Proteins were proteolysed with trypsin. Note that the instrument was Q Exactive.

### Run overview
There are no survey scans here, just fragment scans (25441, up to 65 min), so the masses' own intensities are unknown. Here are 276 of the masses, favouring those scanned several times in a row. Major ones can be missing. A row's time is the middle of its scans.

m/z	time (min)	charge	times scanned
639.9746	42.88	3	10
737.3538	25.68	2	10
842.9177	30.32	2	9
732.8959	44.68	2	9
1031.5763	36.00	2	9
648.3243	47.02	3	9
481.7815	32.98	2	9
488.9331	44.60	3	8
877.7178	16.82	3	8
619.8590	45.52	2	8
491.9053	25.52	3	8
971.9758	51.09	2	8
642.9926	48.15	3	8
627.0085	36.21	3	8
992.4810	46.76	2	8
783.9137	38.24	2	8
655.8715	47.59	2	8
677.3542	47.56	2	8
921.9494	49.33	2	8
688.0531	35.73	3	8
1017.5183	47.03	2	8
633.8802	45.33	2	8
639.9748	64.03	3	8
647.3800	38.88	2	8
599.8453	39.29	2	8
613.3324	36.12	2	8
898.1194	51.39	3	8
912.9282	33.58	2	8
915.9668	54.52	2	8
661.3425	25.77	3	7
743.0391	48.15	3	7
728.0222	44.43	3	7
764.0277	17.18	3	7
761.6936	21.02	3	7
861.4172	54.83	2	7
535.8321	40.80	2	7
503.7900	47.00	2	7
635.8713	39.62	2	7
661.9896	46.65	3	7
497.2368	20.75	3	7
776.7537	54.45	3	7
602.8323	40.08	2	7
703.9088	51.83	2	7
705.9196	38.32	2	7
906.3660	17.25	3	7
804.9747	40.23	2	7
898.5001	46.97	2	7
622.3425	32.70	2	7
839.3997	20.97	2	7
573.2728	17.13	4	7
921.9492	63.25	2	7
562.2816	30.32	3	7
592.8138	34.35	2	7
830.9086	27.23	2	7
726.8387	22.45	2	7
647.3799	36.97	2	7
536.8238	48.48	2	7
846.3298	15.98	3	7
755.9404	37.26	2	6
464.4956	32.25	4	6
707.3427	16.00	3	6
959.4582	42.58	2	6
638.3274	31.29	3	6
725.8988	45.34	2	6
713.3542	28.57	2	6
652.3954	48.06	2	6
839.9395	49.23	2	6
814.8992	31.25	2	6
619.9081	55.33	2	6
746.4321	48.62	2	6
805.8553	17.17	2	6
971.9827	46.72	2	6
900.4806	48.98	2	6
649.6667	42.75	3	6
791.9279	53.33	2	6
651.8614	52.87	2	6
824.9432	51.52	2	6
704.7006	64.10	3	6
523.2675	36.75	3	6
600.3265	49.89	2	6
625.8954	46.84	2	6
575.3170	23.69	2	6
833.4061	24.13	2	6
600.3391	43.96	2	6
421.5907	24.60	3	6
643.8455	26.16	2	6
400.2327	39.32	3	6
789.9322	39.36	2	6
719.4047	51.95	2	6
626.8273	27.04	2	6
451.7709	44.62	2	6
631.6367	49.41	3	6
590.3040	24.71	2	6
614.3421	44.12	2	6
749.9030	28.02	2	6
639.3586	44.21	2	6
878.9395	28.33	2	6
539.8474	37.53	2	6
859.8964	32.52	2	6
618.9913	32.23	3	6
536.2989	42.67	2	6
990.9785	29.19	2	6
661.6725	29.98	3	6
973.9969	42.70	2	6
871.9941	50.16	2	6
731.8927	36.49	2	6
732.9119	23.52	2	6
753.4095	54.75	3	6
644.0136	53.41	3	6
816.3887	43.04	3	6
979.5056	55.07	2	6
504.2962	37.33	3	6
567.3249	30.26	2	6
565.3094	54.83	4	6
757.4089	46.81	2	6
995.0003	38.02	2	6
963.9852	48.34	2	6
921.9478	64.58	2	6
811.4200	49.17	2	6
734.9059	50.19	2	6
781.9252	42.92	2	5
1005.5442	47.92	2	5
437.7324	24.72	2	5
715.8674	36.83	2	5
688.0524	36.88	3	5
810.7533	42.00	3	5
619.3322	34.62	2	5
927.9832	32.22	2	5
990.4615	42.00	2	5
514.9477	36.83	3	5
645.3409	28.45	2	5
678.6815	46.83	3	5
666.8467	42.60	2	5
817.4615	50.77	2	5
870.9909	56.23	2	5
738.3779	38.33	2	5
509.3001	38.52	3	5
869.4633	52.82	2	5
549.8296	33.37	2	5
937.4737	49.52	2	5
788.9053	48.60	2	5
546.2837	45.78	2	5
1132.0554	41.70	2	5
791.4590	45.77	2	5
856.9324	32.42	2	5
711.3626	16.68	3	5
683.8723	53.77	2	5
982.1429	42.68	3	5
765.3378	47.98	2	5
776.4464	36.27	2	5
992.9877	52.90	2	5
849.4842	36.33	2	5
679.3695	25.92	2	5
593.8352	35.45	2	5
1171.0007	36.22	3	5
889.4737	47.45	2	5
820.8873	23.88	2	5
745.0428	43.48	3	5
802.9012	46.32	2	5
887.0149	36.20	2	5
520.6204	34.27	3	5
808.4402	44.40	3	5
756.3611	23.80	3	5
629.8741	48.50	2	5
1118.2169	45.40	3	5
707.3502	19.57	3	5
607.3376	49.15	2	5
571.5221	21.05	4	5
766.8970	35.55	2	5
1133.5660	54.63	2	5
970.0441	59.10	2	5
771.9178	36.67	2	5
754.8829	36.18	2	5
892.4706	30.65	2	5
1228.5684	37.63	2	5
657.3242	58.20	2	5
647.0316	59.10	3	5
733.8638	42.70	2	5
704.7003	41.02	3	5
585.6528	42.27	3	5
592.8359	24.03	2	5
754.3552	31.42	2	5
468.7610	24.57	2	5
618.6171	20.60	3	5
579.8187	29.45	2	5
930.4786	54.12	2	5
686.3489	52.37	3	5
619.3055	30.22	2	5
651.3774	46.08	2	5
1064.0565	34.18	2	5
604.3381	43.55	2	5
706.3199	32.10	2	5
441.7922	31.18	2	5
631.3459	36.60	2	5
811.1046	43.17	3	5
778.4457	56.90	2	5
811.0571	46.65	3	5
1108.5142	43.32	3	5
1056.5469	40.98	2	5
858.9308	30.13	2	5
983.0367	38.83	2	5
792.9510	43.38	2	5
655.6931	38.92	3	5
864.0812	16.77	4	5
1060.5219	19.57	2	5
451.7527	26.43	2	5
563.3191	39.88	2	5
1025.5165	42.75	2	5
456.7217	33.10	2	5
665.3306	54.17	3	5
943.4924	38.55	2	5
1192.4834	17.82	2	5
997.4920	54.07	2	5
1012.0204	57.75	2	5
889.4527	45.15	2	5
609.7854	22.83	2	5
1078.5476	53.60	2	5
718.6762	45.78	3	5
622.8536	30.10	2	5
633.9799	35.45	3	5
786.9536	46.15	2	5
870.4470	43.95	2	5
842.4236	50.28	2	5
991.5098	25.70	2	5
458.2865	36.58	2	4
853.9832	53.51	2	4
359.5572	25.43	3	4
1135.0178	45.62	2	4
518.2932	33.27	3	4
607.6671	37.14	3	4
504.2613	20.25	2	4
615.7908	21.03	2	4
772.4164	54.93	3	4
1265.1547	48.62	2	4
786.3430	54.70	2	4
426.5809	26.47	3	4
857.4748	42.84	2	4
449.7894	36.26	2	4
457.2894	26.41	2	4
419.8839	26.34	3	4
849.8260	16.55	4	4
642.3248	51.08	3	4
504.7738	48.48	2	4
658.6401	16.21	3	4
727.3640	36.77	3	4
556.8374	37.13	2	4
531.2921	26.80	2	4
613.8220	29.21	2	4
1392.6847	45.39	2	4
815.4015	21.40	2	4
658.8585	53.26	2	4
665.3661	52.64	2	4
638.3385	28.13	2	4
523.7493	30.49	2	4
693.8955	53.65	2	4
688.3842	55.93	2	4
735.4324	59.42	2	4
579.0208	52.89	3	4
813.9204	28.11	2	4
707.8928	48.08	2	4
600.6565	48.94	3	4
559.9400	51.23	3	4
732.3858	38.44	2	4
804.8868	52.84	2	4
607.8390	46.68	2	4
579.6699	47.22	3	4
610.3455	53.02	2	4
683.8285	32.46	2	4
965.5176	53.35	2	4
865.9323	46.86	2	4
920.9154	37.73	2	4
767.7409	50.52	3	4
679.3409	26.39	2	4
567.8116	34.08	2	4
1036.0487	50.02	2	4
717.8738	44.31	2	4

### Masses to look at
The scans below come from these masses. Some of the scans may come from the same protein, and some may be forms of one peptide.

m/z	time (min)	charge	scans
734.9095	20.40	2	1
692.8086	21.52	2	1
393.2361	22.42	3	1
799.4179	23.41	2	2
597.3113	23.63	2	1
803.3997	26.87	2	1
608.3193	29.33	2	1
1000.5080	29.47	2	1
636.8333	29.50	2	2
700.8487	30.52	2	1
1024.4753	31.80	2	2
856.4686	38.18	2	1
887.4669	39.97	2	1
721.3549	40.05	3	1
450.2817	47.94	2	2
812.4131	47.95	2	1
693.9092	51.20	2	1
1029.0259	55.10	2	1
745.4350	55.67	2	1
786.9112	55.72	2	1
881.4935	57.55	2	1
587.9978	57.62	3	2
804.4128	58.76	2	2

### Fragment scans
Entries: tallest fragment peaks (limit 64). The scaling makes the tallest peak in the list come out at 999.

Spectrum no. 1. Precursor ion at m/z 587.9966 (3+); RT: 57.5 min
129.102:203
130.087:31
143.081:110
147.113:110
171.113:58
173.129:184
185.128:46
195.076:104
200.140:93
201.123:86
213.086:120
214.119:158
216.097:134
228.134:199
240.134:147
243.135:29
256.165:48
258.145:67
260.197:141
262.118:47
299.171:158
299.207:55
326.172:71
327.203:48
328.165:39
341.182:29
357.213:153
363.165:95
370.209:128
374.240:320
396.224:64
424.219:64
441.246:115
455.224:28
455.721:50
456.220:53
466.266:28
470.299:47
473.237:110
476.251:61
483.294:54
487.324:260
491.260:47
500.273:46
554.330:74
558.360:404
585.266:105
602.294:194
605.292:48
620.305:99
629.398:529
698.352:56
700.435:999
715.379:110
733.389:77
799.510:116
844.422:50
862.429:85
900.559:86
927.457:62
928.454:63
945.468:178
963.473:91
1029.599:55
What it could be: unassigned

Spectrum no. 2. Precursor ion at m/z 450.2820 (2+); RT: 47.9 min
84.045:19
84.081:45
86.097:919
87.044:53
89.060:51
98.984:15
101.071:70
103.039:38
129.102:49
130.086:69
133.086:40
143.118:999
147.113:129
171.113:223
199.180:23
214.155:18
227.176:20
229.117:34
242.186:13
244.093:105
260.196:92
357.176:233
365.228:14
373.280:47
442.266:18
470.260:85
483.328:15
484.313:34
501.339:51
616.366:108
What it could be:
- GLLDQLLK (99%)
Fragment assignments: a2 = 143.118 | L/I immonium = 86.097 | int. LDQ = 357.176 | b2 = 171.113 | y1 = 147.113 | y5 = 616.366 | int. DQ = 244.093 | y2 = 260.196 | int. LLDQ = 470.260 | Q immonium = 101.071 | y1-17 = 130.086 | y4 = 501.339 | y1-18 = 129.102 | y3 = 373.280 | K-17 immonium = 84.081 | y4-17 = 484.313 | int. LD = 229.117 | int. LL-28 = 199.180 | int. LL = 227.176 | Q-17 immonium = 84.045 | y4-18 = 483.328 | y6(2+) = 365.228 | y2-18 = 242.186

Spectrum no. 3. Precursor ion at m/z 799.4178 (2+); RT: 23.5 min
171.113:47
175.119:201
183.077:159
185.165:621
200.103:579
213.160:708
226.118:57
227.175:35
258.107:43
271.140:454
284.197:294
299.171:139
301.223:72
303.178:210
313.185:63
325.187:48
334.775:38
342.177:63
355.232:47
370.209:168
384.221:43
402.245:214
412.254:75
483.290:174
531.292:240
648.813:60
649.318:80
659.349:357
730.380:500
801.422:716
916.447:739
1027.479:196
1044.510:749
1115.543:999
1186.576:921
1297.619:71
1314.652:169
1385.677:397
What it could be:
- IVAQAAQDAAQEVQR (99%)
Fragment assignments: y10 = 1115.543 | y11 = 1186.576 | y9 = 1044.510 | y8 = 916.447 | y7 = 801.422 | b2 = 213.160 | a2 = 185.165 | int. AQ = 200.103 | y6 = 730.380 | int. AQA = 271.140 | y13 = 1385.677 | y5 = 659.349 | b3 = 284.197 | y4 = 531.292 | y3 = 402.245 | y2 = 303.178 | y1 = 175.119 | y9-17 = 1027.479 | b5 = 483.290 | y12 = 1314.652 | int. VAQA = 370.209 | int. VAQ = 299.171 | y12-17(2+) = 649.318 | b4 = 412.254 | y12-17 = 1297.619 | int. AQAA = 342.177 | y12-18(2+) = 648.813 | int. VA = 171.113 | int. QE = 258.107

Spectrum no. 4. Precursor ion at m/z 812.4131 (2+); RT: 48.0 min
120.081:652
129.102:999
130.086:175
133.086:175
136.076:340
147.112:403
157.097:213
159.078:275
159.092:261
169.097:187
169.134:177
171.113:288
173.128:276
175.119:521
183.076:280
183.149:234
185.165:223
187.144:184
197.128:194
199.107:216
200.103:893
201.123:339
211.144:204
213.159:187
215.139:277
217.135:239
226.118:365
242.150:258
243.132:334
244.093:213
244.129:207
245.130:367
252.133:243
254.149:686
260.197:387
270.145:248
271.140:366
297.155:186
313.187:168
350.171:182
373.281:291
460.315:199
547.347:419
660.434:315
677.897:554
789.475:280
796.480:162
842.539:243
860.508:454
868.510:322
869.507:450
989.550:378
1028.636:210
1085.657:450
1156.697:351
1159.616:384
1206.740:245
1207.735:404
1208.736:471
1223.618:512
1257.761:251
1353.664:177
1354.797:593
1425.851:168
What it could be:
- ASLESM[Oxidation]EAEISSLLK (99%)
Fragment assignments: y1-18 = 129.102 | b3-18 = 254.149 | y11 = 1223.618 | y8 = 860.508 | y5 = 547.347 | y1 = 147.112 | y2 = 260.197 | y11-64 = 1159.616 | y9 = 989.550 | y6 = 660.434 | y3 = 373.281 | y7 = 789.475 | b2 = 159.078 | y4 = 460.315 | y1-17 = 130.086

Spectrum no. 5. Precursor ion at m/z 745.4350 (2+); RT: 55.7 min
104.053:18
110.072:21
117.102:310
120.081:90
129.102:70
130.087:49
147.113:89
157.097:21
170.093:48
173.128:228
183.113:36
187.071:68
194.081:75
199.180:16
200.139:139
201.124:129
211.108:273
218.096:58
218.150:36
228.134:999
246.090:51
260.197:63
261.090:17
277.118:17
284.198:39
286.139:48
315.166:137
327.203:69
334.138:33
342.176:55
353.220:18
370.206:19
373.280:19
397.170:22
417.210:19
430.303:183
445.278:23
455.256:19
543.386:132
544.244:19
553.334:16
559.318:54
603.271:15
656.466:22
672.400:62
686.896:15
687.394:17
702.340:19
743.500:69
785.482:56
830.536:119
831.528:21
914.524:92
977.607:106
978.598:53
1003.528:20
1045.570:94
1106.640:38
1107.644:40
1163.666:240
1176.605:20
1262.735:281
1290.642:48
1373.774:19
What it could be:
- VQVGEFSSIIGLIK (99%)
Fragment assignments: b2 = 228.134 | y12 = 1262.735 | b2-17 = 211.108 | y11 = 1163.666 | y4 = 430.303 | a2 = 200.139 | y5 = 543.386 | y8 = 830.536 | y9 = 977.607 | F immonium = 120.081 | y1 = 147.113 | y1-18 = 129.102 | b3 = 327.203 | y7 = 743.500 | int. GE = 187.071 | y2 = 260.197 | y1-17 = 130.087 | int. VGE = 286.139 | y10 13C = 1107.644 | int. IIG = 284.198 | y10 = 1106.640 | int. GEF = 334.138 | y6 = 656.466 | int. VG = 157.097 | y13-17 = 1373.774 | y3 = 373.280 | y13-18(2+) 13C = 687.394 | int. EF = 277.118 | y13-18(2+) = 686.896
Probably mixed in: TVNMMELINNIAK [z=2] - b2 = 201.124 | y2 = 218.150 | b3 = 315.166 | y4 = 445.278 | y5 = 559.318 | y6 = 672.400 | y7 = 785.482 | y8 = 914.524 | y9 = 1045.570 | y10 = 1176.605

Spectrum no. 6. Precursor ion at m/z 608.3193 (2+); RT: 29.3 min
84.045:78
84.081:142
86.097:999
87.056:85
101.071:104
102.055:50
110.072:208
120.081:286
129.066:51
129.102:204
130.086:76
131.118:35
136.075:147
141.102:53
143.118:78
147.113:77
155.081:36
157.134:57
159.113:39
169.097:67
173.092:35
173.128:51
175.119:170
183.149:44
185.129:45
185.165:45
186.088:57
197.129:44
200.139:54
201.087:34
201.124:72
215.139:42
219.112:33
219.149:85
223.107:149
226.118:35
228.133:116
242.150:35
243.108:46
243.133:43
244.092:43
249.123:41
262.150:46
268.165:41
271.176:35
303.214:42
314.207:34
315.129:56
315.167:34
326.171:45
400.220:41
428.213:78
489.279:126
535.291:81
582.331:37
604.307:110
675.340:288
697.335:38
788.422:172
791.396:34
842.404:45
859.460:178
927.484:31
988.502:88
What it could be:
- GGIEAIADQVSR (99%)
Fragment assignments: L/I immonium = 86.097 | y6 = 675.340 | y8 = 859.460 | y7 = 788.422 | y1 = 175.119 | y4 = 489.279 | b3 = 228.133 | y5 = 604.307 | Q immonium = 101.071 | y9 = 988.502 | a2 = 87.056 | E-18 immonium = 84.045 | b5 = 428.213 | int. AI-28 = 157.134 | int. ADQ = 315.129 | a3 = 200.139 | E immonium = 102.055 | y2 = 262.150 | int. AI = 185.129 | int. IE = 243.133 | int. DQ = 244.092 | int. IE-28 = 215.139 | a5 = 400.220 | int. EA-28 = 173.092 | int. QVS = 315.167 | int. EA = 201.087

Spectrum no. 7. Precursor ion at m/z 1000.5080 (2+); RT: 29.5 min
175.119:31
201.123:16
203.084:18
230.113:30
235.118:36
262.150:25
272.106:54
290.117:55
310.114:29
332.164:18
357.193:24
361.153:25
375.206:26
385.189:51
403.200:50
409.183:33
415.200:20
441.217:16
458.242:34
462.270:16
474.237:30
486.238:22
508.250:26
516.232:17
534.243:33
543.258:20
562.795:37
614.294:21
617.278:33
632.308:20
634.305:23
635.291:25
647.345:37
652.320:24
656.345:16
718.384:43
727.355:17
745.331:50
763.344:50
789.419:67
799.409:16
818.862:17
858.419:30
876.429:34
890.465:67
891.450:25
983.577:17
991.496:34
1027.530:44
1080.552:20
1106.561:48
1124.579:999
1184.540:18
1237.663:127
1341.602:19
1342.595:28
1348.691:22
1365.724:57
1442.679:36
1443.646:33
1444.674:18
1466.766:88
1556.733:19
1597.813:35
What it could be:
- MASLMTQIPHTAAGQTVSR (99%)
Fragment assignments: y11 = 1124.579 | y12 = 1237.663 | y14 = 1466.766 | y9 = 890.465 | y8 = 789.419 | y13 = 1365.724 | b3 = 290.117 | b3-18 = 272.106 | b4-18 = 385.189 | b7-18 = 745.331 | b7 = 763.344 | b4 = 403.200 | y11-18 = 1106.561 | y10 = 1027.530 | y7 = 718.384 | y6 = 647.345 | y11(2+) = 562.795 | int. PH = 235.118 | y15 = 1597.813 | p-18(2+) = 991.496 | b8 = 876.429 | b6-18 = 617.278 | b5 = 534.243 | y1 = 175.119 | int. LMTQ = 474.237 | b8-18 = 858.419 | int. TQ = 230.113 | a4 = 375.206 | b6 = 635.291 | int. MTQ = 361.153 | y2 = 262.150 | y13-17 = 1348.691 | int. SLM = 332.164 | b2 = 203.084 | b5-18 = 516.232 | y15(2+) = 799.409 | y4 = 462.270 | int. SL = 201.123

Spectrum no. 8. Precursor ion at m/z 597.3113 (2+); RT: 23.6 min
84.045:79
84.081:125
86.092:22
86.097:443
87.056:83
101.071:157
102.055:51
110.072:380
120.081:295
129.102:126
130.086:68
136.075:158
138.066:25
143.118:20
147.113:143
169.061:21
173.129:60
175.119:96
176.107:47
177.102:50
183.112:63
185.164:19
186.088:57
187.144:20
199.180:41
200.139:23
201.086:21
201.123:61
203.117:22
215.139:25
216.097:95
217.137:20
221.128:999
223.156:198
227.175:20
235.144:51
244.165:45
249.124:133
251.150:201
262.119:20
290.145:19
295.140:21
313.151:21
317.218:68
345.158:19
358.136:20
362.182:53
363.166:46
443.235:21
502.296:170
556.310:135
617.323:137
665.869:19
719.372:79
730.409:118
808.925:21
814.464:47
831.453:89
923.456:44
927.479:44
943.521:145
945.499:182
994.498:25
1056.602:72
What it could be:
- TFNTLDGQGIK (99%)
Fragment assignments: a2 = 221.128 | L/I immonium = 86.097 | F immonium = 120.081 | y9 = 945.499 | y5 = 502.296 | Q immonium = 101.071 | y1 = 147.113 | y6 = 617.323 | b2 = 249.124 | y1-18 = 129.102 | K-17 immonium = 84.081 | y7 = 730.409 | int. NT = 216.097 | y8 = 831.453 | N immonium = 87.056 | Q-17 immonium = 84.045 | y3 = 317.218 | y1-17 = 130.086 | int. GQ = 186.088 | b3 = 363.166 | y9-18 = 927.479 | int. TL = 215.139 | int. DGQG = 358.136 | int. TL-28 = 187.144 | int. FN = 262.119 | b3-18 = 345.158

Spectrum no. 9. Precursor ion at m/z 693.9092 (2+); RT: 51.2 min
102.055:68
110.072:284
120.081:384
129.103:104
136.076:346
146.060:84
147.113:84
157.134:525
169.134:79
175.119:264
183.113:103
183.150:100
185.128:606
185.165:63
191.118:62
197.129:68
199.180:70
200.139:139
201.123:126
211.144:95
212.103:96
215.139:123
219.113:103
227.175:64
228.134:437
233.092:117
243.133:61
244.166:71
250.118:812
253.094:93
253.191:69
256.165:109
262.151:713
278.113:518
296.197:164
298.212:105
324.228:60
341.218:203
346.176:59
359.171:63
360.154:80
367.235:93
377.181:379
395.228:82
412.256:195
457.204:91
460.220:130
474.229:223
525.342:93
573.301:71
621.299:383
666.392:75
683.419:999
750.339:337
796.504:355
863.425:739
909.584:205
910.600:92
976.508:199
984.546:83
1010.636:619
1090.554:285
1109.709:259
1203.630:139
What it could be:
- NYVTLLPILANR (99%)
Fragment assignments: y6 = 683.419 | a2 = 250.118 | y9 = 1010.636 | b2 = 278.113 | b3 = 377.181 | y7 = 796.504 | Y immonium = 136.076 | y1 = 175.119 | y10 = 1109.709 | y8 = 909.584 | b4-18 = 460.220 | b3-17 = 360.154 | y6-17 = 666.392 | b5-18 = 573.301 | b3-18 = 359.171 | int. LLP = 324.228
Probably mixed in: AILNILEFPDSR [z=2] - b2 = 185.128 | y2 = 262.151 | b3 = 298.212 | b4 = 412.256 | y4 = 474.229 | b5 = 525.342 | y5 = 621.299 | y6 = 750.339 | y7 = 863.425 | y8 = 976.508 | y9 = 1090.554 | y10 = 1203.630

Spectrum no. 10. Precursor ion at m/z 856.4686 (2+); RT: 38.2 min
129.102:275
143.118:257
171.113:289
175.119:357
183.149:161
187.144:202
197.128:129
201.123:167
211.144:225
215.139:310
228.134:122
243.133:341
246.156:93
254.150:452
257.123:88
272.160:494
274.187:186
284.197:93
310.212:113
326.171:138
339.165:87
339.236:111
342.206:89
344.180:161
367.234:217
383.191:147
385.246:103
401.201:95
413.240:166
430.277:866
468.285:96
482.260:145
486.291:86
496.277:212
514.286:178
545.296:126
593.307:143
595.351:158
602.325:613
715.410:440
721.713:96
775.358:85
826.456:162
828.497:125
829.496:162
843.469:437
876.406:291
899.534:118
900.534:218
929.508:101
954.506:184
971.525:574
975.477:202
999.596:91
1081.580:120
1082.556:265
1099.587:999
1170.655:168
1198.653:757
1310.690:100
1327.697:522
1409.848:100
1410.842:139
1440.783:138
What it could be:
- GLTLEVQQQLGDGVVR (99%)
Fragment assignments: y10 = 1099.587 | y4 = 430.277 | y11 = 1198.653 | y6 = 602.325 | y9 = 971.525 | y12 = 1327.697 | b3 = 272.160 | b3-18 = 254.150 | y7 = 715.410 | y8 = 843.469 | y1 = 175.119 | int. LE = 243.133 | int. LT = 215.139 | b2 = 171.113 | y10-17 = 1082.556 | a2 = 143.118 | b4-18 = 367.234 | b5-18 = 496.277 | int. LT-28 = 187.144 | y2 = 274.187 | y9-17 = 954.506 | b5 = 514.286 | int. TLE = 344.180 | int. TLE-18 = 326.171 | y13 = 1440.783 | int. LT-18 = 197.128 | int. VQ = 228.134 | y10-18 = 1081.580 | b4 = 385.246 | int. QQ = 257.123 | a5 = 486.291

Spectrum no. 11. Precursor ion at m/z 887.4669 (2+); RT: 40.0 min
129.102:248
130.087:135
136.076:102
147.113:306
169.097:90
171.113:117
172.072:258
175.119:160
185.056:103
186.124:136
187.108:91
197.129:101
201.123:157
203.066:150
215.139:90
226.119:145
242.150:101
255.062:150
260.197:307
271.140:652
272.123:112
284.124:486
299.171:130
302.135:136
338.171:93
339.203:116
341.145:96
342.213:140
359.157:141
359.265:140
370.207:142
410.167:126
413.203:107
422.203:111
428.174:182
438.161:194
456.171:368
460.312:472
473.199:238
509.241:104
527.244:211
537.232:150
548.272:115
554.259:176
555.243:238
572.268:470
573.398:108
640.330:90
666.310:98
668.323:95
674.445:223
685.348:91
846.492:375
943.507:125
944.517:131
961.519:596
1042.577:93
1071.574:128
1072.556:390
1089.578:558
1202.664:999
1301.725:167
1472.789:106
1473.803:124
What it could be:
- DSVGNVLQDGDTITVIK (99%)
Fragment assignments: y11 = 1202.664 | int. VGN = 271.140 | y9 = 961.519 | y10 = 1089.578 | b3-18 = 284.124 | y4 = 460.312 | b6 = 572.268 | y10-17 = 1072.556 | y8 = 846.492 | b5-17 = 456.171 | y2 = 260.197 | y1 = 147.113 | int. GN = 172.072 | y1-18 = 129.102 | b6-17 = 555.243 | b5 = 473.199 | y6 = 674.445 | b6-18 = 554.259 | y12 = 1301.725 | int. TV = 201.123 | b2 = 203.066 | int. VGNV = 370.207 | b4 = 359.157 | y3 = 359.265 | b3 = 302.135 | y1-17 = 130.087 | y9-18 13C = 944.517 | y10-18 = 1071.574 | y9-18 = 943.507 | y14 13C = 1473.803 | y5 = 573.398 | y14 = 1472.789 | b2-18 = 185.056 | int. LQ = 242.150 | int. TI-18 = 197.129 | b4-18 = 341.145 | b7-17 = 668.323 | b7 = 685.348 | int. SV = 187.108 | int. TI = 215.139 | int. SV-18 = 169.097

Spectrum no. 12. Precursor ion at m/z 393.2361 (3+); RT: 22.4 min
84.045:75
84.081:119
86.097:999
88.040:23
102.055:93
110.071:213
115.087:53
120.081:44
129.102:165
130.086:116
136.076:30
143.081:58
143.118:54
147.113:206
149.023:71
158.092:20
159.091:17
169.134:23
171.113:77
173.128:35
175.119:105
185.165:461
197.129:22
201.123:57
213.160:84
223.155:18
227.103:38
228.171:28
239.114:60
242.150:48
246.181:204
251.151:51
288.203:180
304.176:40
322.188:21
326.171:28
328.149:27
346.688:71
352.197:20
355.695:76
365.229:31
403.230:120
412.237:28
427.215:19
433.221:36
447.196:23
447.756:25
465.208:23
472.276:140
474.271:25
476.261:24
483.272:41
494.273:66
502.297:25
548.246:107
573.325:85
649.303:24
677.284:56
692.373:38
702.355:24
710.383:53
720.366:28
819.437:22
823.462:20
What it could be:
- LVAALHTPEVK (99%)
Fragment assignments: L/I immonium = 86.097 | a2 = 185.165 | H immonium = 110.071 | y1 = 147.113 | y2 = 246.181 | y1-18 = 129.102 | y4 = 472.276 | y7-18(2+) = 403.230 | K-17 immonium = 84.081 | y1-17 = 130.086 | E immonium = 102.055 | y5 = 573.325 | b2 = 213.160 | int. VA = 171.113 | y6(2+) = 355.695 | E-18 immonium = 84.045 | y6-18(2+) = 346.688 | int. HT = 239.114 | int. AA = 143.081 | int. VA-28 = 143.118 | int. AA-28 = 115.087 | y6 = 710.383 | int. LH = 251.151 | int. VAA = 242.150 | y9(2+) = 483.272 | int. PE = 227.103 | y6-18 = 692.373 | int. PEV = 326.171 | y2-18 = 228.171 | y7(2+) = 412.237 | int. TPE = 328.149 | y8(2+) = 447.756 | y9-18(2+) = 474.271 | int. HTPE = 465.208 | int. ALH = 322.188 | y7 = 823.462 | int. LHT = 352.197 | int. LH-28 = 223.155

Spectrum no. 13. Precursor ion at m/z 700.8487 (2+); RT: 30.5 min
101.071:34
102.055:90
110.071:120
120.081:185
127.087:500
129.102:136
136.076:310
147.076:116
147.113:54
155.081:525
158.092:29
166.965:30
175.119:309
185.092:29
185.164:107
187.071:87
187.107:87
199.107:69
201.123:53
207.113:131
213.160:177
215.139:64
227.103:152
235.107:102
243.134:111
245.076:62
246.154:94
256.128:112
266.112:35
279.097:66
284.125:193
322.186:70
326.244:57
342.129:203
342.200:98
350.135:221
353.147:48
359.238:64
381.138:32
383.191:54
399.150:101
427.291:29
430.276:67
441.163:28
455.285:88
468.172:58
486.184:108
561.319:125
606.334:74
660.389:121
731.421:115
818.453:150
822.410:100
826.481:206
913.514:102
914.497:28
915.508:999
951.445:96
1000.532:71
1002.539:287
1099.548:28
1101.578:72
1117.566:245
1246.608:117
What it could be:
- GPEDSPSAVMAIAR (99%)
Fragment assignments: y9 = 915.508 | b2 = 155.081 | a2 = 127.087 | y1 = 175.119 | y10 = 1002.539 | y11 = 1117.566 | int. PED = 342.129 | b3 = 284.125 | int. PE = 227.103 | y8 = 818.453 | y5 = 561.319 | y6 = 660.389 | y12 = 1246.608 | y7 = 731.421 | a3 = 256.128 | b5 = 486.184 | b4 = 399.150 | y2 = 246.154 | E immonium = 102.055 | int. PE-28 = 199.107 | y4 = 430.276 | y3 = 359.238 | int. ED = 245.076 | b5-18 = 468.172 | b3-18 = 266.112 | b4-18 = 381.138 | y1-17 = 158.092 | int. SP = 185.092 | y11-18 = 1099.548

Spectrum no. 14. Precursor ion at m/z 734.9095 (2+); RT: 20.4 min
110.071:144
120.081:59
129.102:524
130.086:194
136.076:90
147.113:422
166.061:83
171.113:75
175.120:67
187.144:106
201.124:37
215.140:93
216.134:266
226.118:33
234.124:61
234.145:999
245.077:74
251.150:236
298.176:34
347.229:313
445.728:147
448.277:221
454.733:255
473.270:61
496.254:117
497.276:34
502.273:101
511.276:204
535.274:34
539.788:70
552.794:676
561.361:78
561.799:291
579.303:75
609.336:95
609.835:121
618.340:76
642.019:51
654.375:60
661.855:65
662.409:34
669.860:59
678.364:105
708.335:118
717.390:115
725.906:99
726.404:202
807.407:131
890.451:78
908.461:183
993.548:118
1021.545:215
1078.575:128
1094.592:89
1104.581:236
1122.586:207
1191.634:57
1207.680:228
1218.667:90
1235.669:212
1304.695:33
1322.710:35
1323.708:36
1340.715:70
What it could be:
- LHGRDEVTLTLSK (99%)
Fragment assignments: y2 = 234.145 | b10-18(2+) = 552.794 | y1-18 = 129.102 | y1 = 147.113 | y3 = 347.229 | b10(2+) = 561.799 | y2-18 = 216.134 | b8(2+) = 454.733 | b2 = 251.150 | b10-18 = 1104.581 | a11 = 1207.680 | y4 = 448.277 | b9 = 1021.545 | b11 = 1235.669 | b10 = 1122.586 | b9(2+) = 511.276 | p-17(2+) = 726.404 | y1-17 = 130.086 | b8 = 908.461 | b8-18(2+) = 445.728 | H immonium = 110.071 | b7 = 807.407 | y11(2+) = 609.835 | a9 = 993.548 | b6 = 708.335 | int. TL-28 = 187.144 | y12(2+) = 678.364 | b9-18(2+) = 502.273 | p-18(2+) = 725.906 | b11-18(2+) = 609.336 | int. TL = 215.140 | y11 = 1218.667 | a10 = 1094.592 | y5 = 561.361 | b8-18 = 890.451 | b11(2+) = 618.340 | b5 = 579.303 | int. DE = 245.077 | b12(2+) = 661.855 | y12-17(2+) = 669.860 | int. VT = 201.124 | b12 13C = 1323.708 | b12 = 1322.710 | y6 = 662.409 | b12-18 = 1304.695

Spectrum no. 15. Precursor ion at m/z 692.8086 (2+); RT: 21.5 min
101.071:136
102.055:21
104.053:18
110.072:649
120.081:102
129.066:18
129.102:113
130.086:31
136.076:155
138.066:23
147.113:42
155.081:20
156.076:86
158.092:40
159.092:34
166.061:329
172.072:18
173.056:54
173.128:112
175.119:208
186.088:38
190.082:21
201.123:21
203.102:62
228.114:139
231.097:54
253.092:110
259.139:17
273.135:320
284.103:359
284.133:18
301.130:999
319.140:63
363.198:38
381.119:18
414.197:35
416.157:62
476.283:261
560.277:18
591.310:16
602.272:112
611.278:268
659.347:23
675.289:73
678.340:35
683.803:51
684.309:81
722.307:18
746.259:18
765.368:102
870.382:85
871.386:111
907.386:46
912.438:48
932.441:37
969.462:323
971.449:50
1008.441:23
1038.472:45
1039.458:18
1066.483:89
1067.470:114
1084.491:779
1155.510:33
What it could be:
- YHN[Deamidated]GFSSDLSTR (99%)
Fragment assignments: b2 = 301.130 | y10 = 1084.491 | H immonium = 110.072 | y9 = 969.462 | a2 = 273.135 | y11(2+) = 611.278 | y4 = 476.283 | y1 = 175.119 | Y immonium = 136.076 | y10-17 = 1067.470 | int. LS-28 = 173.128 | y11-18(2+) = 602.272 | int. HN[Deamidated] = 253.092 | y7 = 765.368 | F immonium = 120.081 | y10-18 = 1066.483 | p-18(2+) 13C = 684.309 | b3 = 416.157 | int. N[Deamidated]G = 173.056 | p-18(2+) = 683.803 | y8 = 912.438 | y1-17 = 158.092 | y3 = 363.198 | y6 = 678.340 | int. LS = 201.123 | y2-17 = 259.139 | y5 = 591.310

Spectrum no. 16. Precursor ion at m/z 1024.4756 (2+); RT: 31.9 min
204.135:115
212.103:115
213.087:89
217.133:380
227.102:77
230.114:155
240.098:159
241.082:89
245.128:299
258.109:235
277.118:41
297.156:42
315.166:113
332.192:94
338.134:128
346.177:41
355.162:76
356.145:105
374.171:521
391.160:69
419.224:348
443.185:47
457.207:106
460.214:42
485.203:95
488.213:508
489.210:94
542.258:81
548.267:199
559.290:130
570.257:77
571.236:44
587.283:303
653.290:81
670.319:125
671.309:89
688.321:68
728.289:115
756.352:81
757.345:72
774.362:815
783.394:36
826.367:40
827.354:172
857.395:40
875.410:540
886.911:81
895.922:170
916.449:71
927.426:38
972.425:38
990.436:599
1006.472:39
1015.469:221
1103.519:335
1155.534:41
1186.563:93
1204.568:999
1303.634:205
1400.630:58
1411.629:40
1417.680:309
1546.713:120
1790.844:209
What it could be:
- QEPFENVTIDTPEESQGK (99%)
Fragment assignments: y11 = 1204.568 | y7 = 774.362 | y9 = 990.436 | y8 = 875.410 | int. EPF = 374.171 | int. PFEN = 488.213 | int. PF-28 = 217.133 | y4 = 419.224 | y10 = 1103.519 | y13 = 1417.680 | int. PFENV = 587.283 | int. PF = 245.128 | b2 = 258.109 | p-18(2+) = 1015.469 | y16 = 1790.844 | y12 = 1303.634 | y5 = 548.267 | b7-17 = 827.354 | y16(2+) = 895.922 | b2-18 = 240.098 | a2 = 230.114 | b3-17 = 338.134 | y14 = 1546.713 | b6-17 = 728.289 | y2 = 204.135 | y3-17 = 315.166 | int. PEE = 356.145 | b4-17 = 485.203 | y3 = 332.192 | y11-18 = 1186.563 | b2-17 = 241.082 | y7-18 = 756.352 | int. EP = 227.102 | b3 = 355.162 | int. FEN = 391.160 | int. PEESQ = 571.236 | int. FE = 277.118 | b10-18 = 1155.534 | y8-18 = 857.395 | b7-18 = 826.367 | y9-18 = 972.425 | b8-18 = 927.426

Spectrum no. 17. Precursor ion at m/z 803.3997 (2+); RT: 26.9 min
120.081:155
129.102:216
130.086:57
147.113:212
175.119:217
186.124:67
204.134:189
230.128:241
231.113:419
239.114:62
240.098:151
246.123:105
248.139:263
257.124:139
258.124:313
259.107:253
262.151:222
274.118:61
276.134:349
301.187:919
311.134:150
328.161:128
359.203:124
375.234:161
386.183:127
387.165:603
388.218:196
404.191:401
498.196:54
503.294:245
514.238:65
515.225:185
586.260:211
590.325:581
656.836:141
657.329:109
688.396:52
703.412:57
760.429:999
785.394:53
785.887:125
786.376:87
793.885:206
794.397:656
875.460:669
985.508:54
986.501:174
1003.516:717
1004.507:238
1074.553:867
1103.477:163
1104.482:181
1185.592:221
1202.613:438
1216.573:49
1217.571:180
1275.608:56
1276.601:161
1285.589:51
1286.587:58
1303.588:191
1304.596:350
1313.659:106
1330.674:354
What it could be:
- QFQQAQDGLSGALSR (99%)
Fragment assignments: y8 = 760.429 | y11 = 1074.553 | y10 = 1003.516 | y9 = 875.460 | p-18(2+) = 794.397 | b3-17 = 387.165 | y6 = 590.325 | y12 = 1202.613 | b3 = 404.191 | y13 = 1330.674 | b2 = 276.134 | b2-18 = 258.124 | a2 = 248.139 | b2-17 = 259.107 | y5 = 503.294 | y2 = 262.151 | y12-17 = 1185.592 | y1 = 175.119 | b5-17 = 586.260 | b4-17 = 515.225 | y3 = 375.234 | F immonium = 120.081 | y13-18(2+) = 656.836 | int. QQ = 257.124 | int. QQA = 328.161 | b3-18 = 386.183 | y13-17(2+) = 657.329 | b4-18 = 514.238 | y7 = 703.412 | y10-18 = 985.508

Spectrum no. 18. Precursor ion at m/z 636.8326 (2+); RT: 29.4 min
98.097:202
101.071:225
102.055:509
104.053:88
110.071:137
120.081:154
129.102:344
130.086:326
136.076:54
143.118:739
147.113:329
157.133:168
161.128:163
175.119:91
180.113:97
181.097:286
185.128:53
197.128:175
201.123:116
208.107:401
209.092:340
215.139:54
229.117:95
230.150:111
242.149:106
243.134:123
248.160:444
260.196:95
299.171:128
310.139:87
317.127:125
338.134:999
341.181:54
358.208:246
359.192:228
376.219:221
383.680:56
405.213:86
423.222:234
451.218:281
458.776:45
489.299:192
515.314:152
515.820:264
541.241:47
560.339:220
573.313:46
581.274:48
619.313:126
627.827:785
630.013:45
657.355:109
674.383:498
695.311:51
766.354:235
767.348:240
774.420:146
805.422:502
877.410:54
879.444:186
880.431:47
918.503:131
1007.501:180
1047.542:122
What it could be:
- QPELMNALQTK (99%)
Fragment assignments: b3-17 = 338.134 | p-18(2+) = 627.827 | E immonium = 102.055 | y7 = 805.422 | y6 = 674.383 | y2 = 248.160 | b2-18 = 208.107 | y1-18 = 129.102 | b2-17 = 209.092 | y1 = 147.113 | y1-17 = 130.086 | b4-17 = 451.218 | y3-18 = 358.208 | b7-17 = 767.348 | b7-18 = 766.354 | y3-17 = 359.192 | a1 = 101.071 | y3 = 376.219 | y5 = 560.339 | y4 = 489.299 | b8-18 = 879.444 | b9-18 = 1007.501 | int. AL-28 = 157.133 | y8 = 918.503 | int. NAL = 299.171 | int. MNA = 317.127 | int. EL = 243.134 | y9 = 1047.542 | y2-18 = 230.150 | y6-17 = 657.355 | int. LQ = 242.149 | M immonium = 104.053 | int. EL-28 = 215.139 | int. AL = 185.128 | b6-18 = 695.311 | b5-18 = 581.274 | b8-17 = 880.431

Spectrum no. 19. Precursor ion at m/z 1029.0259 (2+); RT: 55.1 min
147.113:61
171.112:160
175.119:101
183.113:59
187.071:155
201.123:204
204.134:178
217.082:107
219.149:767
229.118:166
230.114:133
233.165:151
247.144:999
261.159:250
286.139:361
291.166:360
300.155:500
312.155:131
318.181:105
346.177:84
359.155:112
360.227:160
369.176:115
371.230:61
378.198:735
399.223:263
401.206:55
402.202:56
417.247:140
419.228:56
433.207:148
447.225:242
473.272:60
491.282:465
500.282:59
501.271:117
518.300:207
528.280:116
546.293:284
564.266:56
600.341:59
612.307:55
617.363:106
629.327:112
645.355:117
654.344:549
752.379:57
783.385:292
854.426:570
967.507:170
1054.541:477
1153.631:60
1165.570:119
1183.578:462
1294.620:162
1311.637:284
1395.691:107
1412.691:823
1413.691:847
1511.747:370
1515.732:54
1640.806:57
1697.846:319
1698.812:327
What it could be:
- VFLGEVTQESIAEYLSSGK (99%)
Fragment assignments: b2 = 247.144 | y13 13C = 1413.691 | y13 = 1412.691 | a2 = 219.149 | y4 = 378.198 | y8 = 854.426 | y6 = 654.344 | int. LGE = 300.155 | y10 = 1054.541 | y5 = 491.282 | y11 = 1183.578 | y14 = 1511.747 | int. GEV = 286.139 | y3 = 291.166 | y7 = 783.385 | y12 = 1311.637 | b5 = 546.293 | int. LGEV = 399.223 | int. FL = 261.159 | int. FLGE = 447.225 | a5 = 518.300 | int. VT = 201.123 | y2 = 204.134 | y9 = 967.507 | int. EV = 229.118 | y12-17 = 1294.620 | int. LG = 171.112 | b3 = 360.227 | int. GE = 187.071 | int. FL-28 = 233.165 | b4 = 417.247 | int. TQ = 230.114 | y11-18 = 1165.570 | b6 = 645.355 | b5-18 = 528.280 | int. TQE = 359.155 | int. ES = 217.082 | a6 = 617.363 | int. FLG = 318.181 | y1 = 147.113 | y5-18 = 473.272 | int. VT-18 = 183.113 | y15 = 1640.806 | int. ESIA = 401.206

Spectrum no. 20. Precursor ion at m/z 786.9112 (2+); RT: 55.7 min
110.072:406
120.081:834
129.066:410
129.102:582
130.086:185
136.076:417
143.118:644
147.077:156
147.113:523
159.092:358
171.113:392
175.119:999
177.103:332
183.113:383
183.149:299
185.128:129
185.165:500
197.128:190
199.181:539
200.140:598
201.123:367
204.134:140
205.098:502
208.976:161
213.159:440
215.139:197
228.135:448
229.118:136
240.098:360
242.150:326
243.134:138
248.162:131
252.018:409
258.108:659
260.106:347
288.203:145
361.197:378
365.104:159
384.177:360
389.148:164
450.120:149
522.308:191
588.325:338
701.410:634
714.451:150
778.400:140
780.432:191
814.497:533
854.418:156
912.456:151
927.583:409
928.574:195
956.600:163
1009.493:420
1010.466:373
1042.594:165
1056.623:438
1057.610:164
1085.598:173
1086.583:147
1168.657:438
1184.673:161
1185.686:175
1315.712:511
What it could be:
- EQMQELLLQVWR (99%)
Fragment assignments: y1 = 175.119 | b2 = 258.108 | y5 = 701.410 | y6 = 814.497 | y10 = 1315.712 | y8 = 1056.623 | y7 = 927.583 | y2 = 361.197 | b2-18 = 240.098 | W immonium = 159.092 | y4 = 588.325 | y9 13C = 1185.686 | b3 = 389.148 | y9 = 1184.673 | b7-18 = 854.418 | p-17(2+) = 778.400

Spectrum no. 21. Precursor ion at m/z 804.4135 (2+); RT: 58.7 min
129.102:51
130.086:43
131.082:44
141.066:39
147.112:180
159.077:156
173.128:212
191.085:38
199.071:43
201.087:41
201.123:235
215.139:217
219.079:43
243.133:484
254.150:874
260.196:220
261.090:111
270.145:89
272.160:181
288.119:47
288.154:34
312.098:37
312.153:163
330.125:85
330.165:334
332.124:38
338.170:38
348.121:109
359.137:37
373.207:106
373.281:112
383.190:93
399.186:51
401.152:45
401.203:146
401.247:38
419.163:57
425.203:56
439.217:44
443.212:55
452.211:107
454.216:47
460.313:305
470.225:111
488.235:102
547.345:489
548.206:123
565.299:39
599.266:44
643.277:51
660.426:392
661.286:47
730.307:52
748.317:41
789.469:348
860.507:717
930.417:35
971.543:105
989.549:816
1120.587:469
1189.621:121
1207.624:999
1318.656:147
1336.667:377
Compared with scan 4, this peptide measures about 16.00 Da lighter. Recurring here: that scan's y2, y3, y4, y5, y6, y7, y8 and y9. Moved by the same mass: that scan's y11 to 1207.624.
What it could be:
- ASLESMEAEISSLLK (99%)
Fragment assignments: y11 = 1207.624 | b3-18 = 254.150 | y9 = 989.549 | y8 = 860.507 | y5 = 547.345 | int. LE = 243.133 | y10 = 1120.587 | y6 = 660.426 | y12 = 1336.667 | y7 = 789.469 | int. SLE = 330.165 | y4 = 460.313 | int. SL = 201.123 | y2 = 260.196 | int. LE-28 = 215.139 | int. SL-28 = 173.128 | b3 = 272.160 | y1 = 147.112 | int. SLE-18 = 312.153 | b2 = 159.077 | y12-18 = 1318.656 | b4 = 401.203 | y11-18 = 1189.621 | y3 = 373.281 | b5-18 = 470.225 | int. ME = 261.090 | int. ESM = 348.121 | a4 = 373.207 | y9-18 = 971.543 | b5 = 488.235 | b4-18 = 383.190 | int. ISS-18 = 270.145 | int. SMEA = 419.163 | int. EAEI = 443.212 | b7-18 = 730.307 | y1-18 = 129.102 | a2 = 131.082 | int. SM = 219.079 | y1-17 = 130.086 | b7 = 748.317 | int. EA = 201.087 | b2-18 = 141.066 | int. SM-28 = 191.085 | int. ISS = 288.154

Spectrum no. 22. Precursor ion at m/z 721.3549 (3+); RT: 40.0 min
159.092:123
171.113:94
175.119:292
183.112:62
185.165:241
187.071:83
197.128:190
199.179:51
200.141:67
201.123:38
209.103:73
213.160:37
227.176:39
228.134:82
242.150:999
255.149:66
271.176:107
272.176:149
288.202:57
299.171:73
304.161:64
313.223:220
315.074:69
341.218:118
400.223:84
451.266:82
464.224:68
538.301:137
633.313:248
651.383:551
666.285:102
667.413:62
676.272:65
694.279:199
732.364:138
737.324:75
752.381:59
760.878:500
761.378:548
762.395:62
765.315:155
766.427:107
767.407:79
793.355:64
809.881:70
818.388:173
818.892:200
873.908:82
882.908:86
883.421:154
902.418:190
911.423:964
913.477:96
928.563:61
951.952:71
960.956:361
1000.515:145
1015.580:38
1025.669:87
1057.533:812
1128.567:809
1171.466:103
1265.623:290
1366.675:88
What it could be:
- AGLVGEDGPTHAGSFDLSYLR (99%)
Fragment assignments: b3 = 242.150 | y17(2+) = 911.423 | y9 = 1057.533 | y10 = 1128.567 | y5 = 651.383 | y14(2+) 13C = 761.378 | y14(2+) = 760.878 | y18(2+) = 960.956 | y1 = 175.119 | y11 = 1265.623 | y11(2+) = 633.313 | int. LV-28 = 185.165 | a4 = 313.223 | y15(2+) 13C = 818.892 | y17-18(2+) = 902.418 | y15(2+) = 818.388 | y8 = 1000.515 | y13(2+) = 732.364 | y4 = 538.301 | b4 = 341.218 | y2-17 = 271.176 | y7 = 913.477 | int. GL = 171.113 | y12 = 1366.675 | y16(2+) = 882.908 | int. GE = 187.071 | y3 = 451.266 | y16-18(2+) = 873.908 | int. HA = 209.103 | y18-18(2+) = 951.952 | y15-17(2+) = 809.881 | int. PTHAG = 464.224 | int. LS-18 = 183.112 | y2 = 288.202 | int. LS = 201.123 | int. LV = 213.160

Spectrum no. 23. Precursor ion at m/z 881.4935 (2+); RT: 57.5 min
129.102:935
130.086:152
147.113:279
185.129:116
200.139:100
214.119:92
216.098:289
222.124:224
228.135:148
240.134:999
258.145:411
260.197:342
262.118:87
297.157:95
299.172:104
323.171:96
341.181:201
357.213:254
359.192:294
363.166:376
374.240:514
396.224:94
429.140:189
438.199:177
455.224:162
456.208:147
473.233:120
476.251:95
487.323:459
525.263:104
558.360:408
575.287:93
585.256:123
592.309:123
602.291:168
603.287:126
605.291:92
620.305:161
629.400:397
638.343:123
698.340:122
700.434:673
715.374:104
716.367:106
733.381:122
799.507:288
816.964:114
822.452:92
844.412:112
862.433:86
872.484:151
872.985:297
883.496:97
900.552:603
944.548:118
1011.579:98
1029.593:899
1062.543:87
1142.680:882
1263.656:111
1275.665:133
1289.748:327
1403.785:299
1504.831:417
What it could be: unassigned

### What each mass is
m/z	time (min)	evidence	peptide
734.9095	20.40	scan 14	LHGRDEVTLTLSK
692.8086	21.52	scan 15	YHN[Deamidated]GFSSDLSTR
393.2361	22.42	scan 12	LVAALHTPEVK
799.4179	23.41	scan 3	IVAQAAQDAAQEVQR
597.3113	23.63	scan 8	TFNTLDGQGIK
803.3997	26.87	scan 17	QFQQAQDGLSGALSR
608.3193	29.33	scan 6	GGIEAIADQVSR
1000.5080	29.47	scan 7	MASLMTQIPHTAAGQTVSR
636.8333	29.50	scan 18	QPELMNALQTK
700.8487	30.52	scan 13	GPEDSPSAVMAIAR
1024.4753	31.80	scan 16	QEPFENVTIDTPEESQGK
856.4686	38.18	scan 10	GLTLEVQQQLGDGVVR
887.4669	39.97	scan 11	DSVGNVLQDGDTITVIK
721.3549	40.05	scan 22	AGLVGEDGPTHAGSFDLSYLR
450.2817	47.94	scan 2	GLLDQLLK
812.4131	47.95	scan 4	ASLESM[Oxidation]EAEISSLLK
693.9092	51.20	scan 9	NYVTLLPILANR
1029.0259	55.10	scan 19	VFLGEVTQESIAEYLSSGK
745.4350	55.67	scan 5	VQVGEFSSIIGLIK
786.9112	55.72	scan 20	EQMQELLLQVWR
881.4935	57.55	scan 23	unlabelled
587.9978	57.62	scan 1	unlabelled
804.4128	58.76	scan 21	ASLESMEAEISSLLK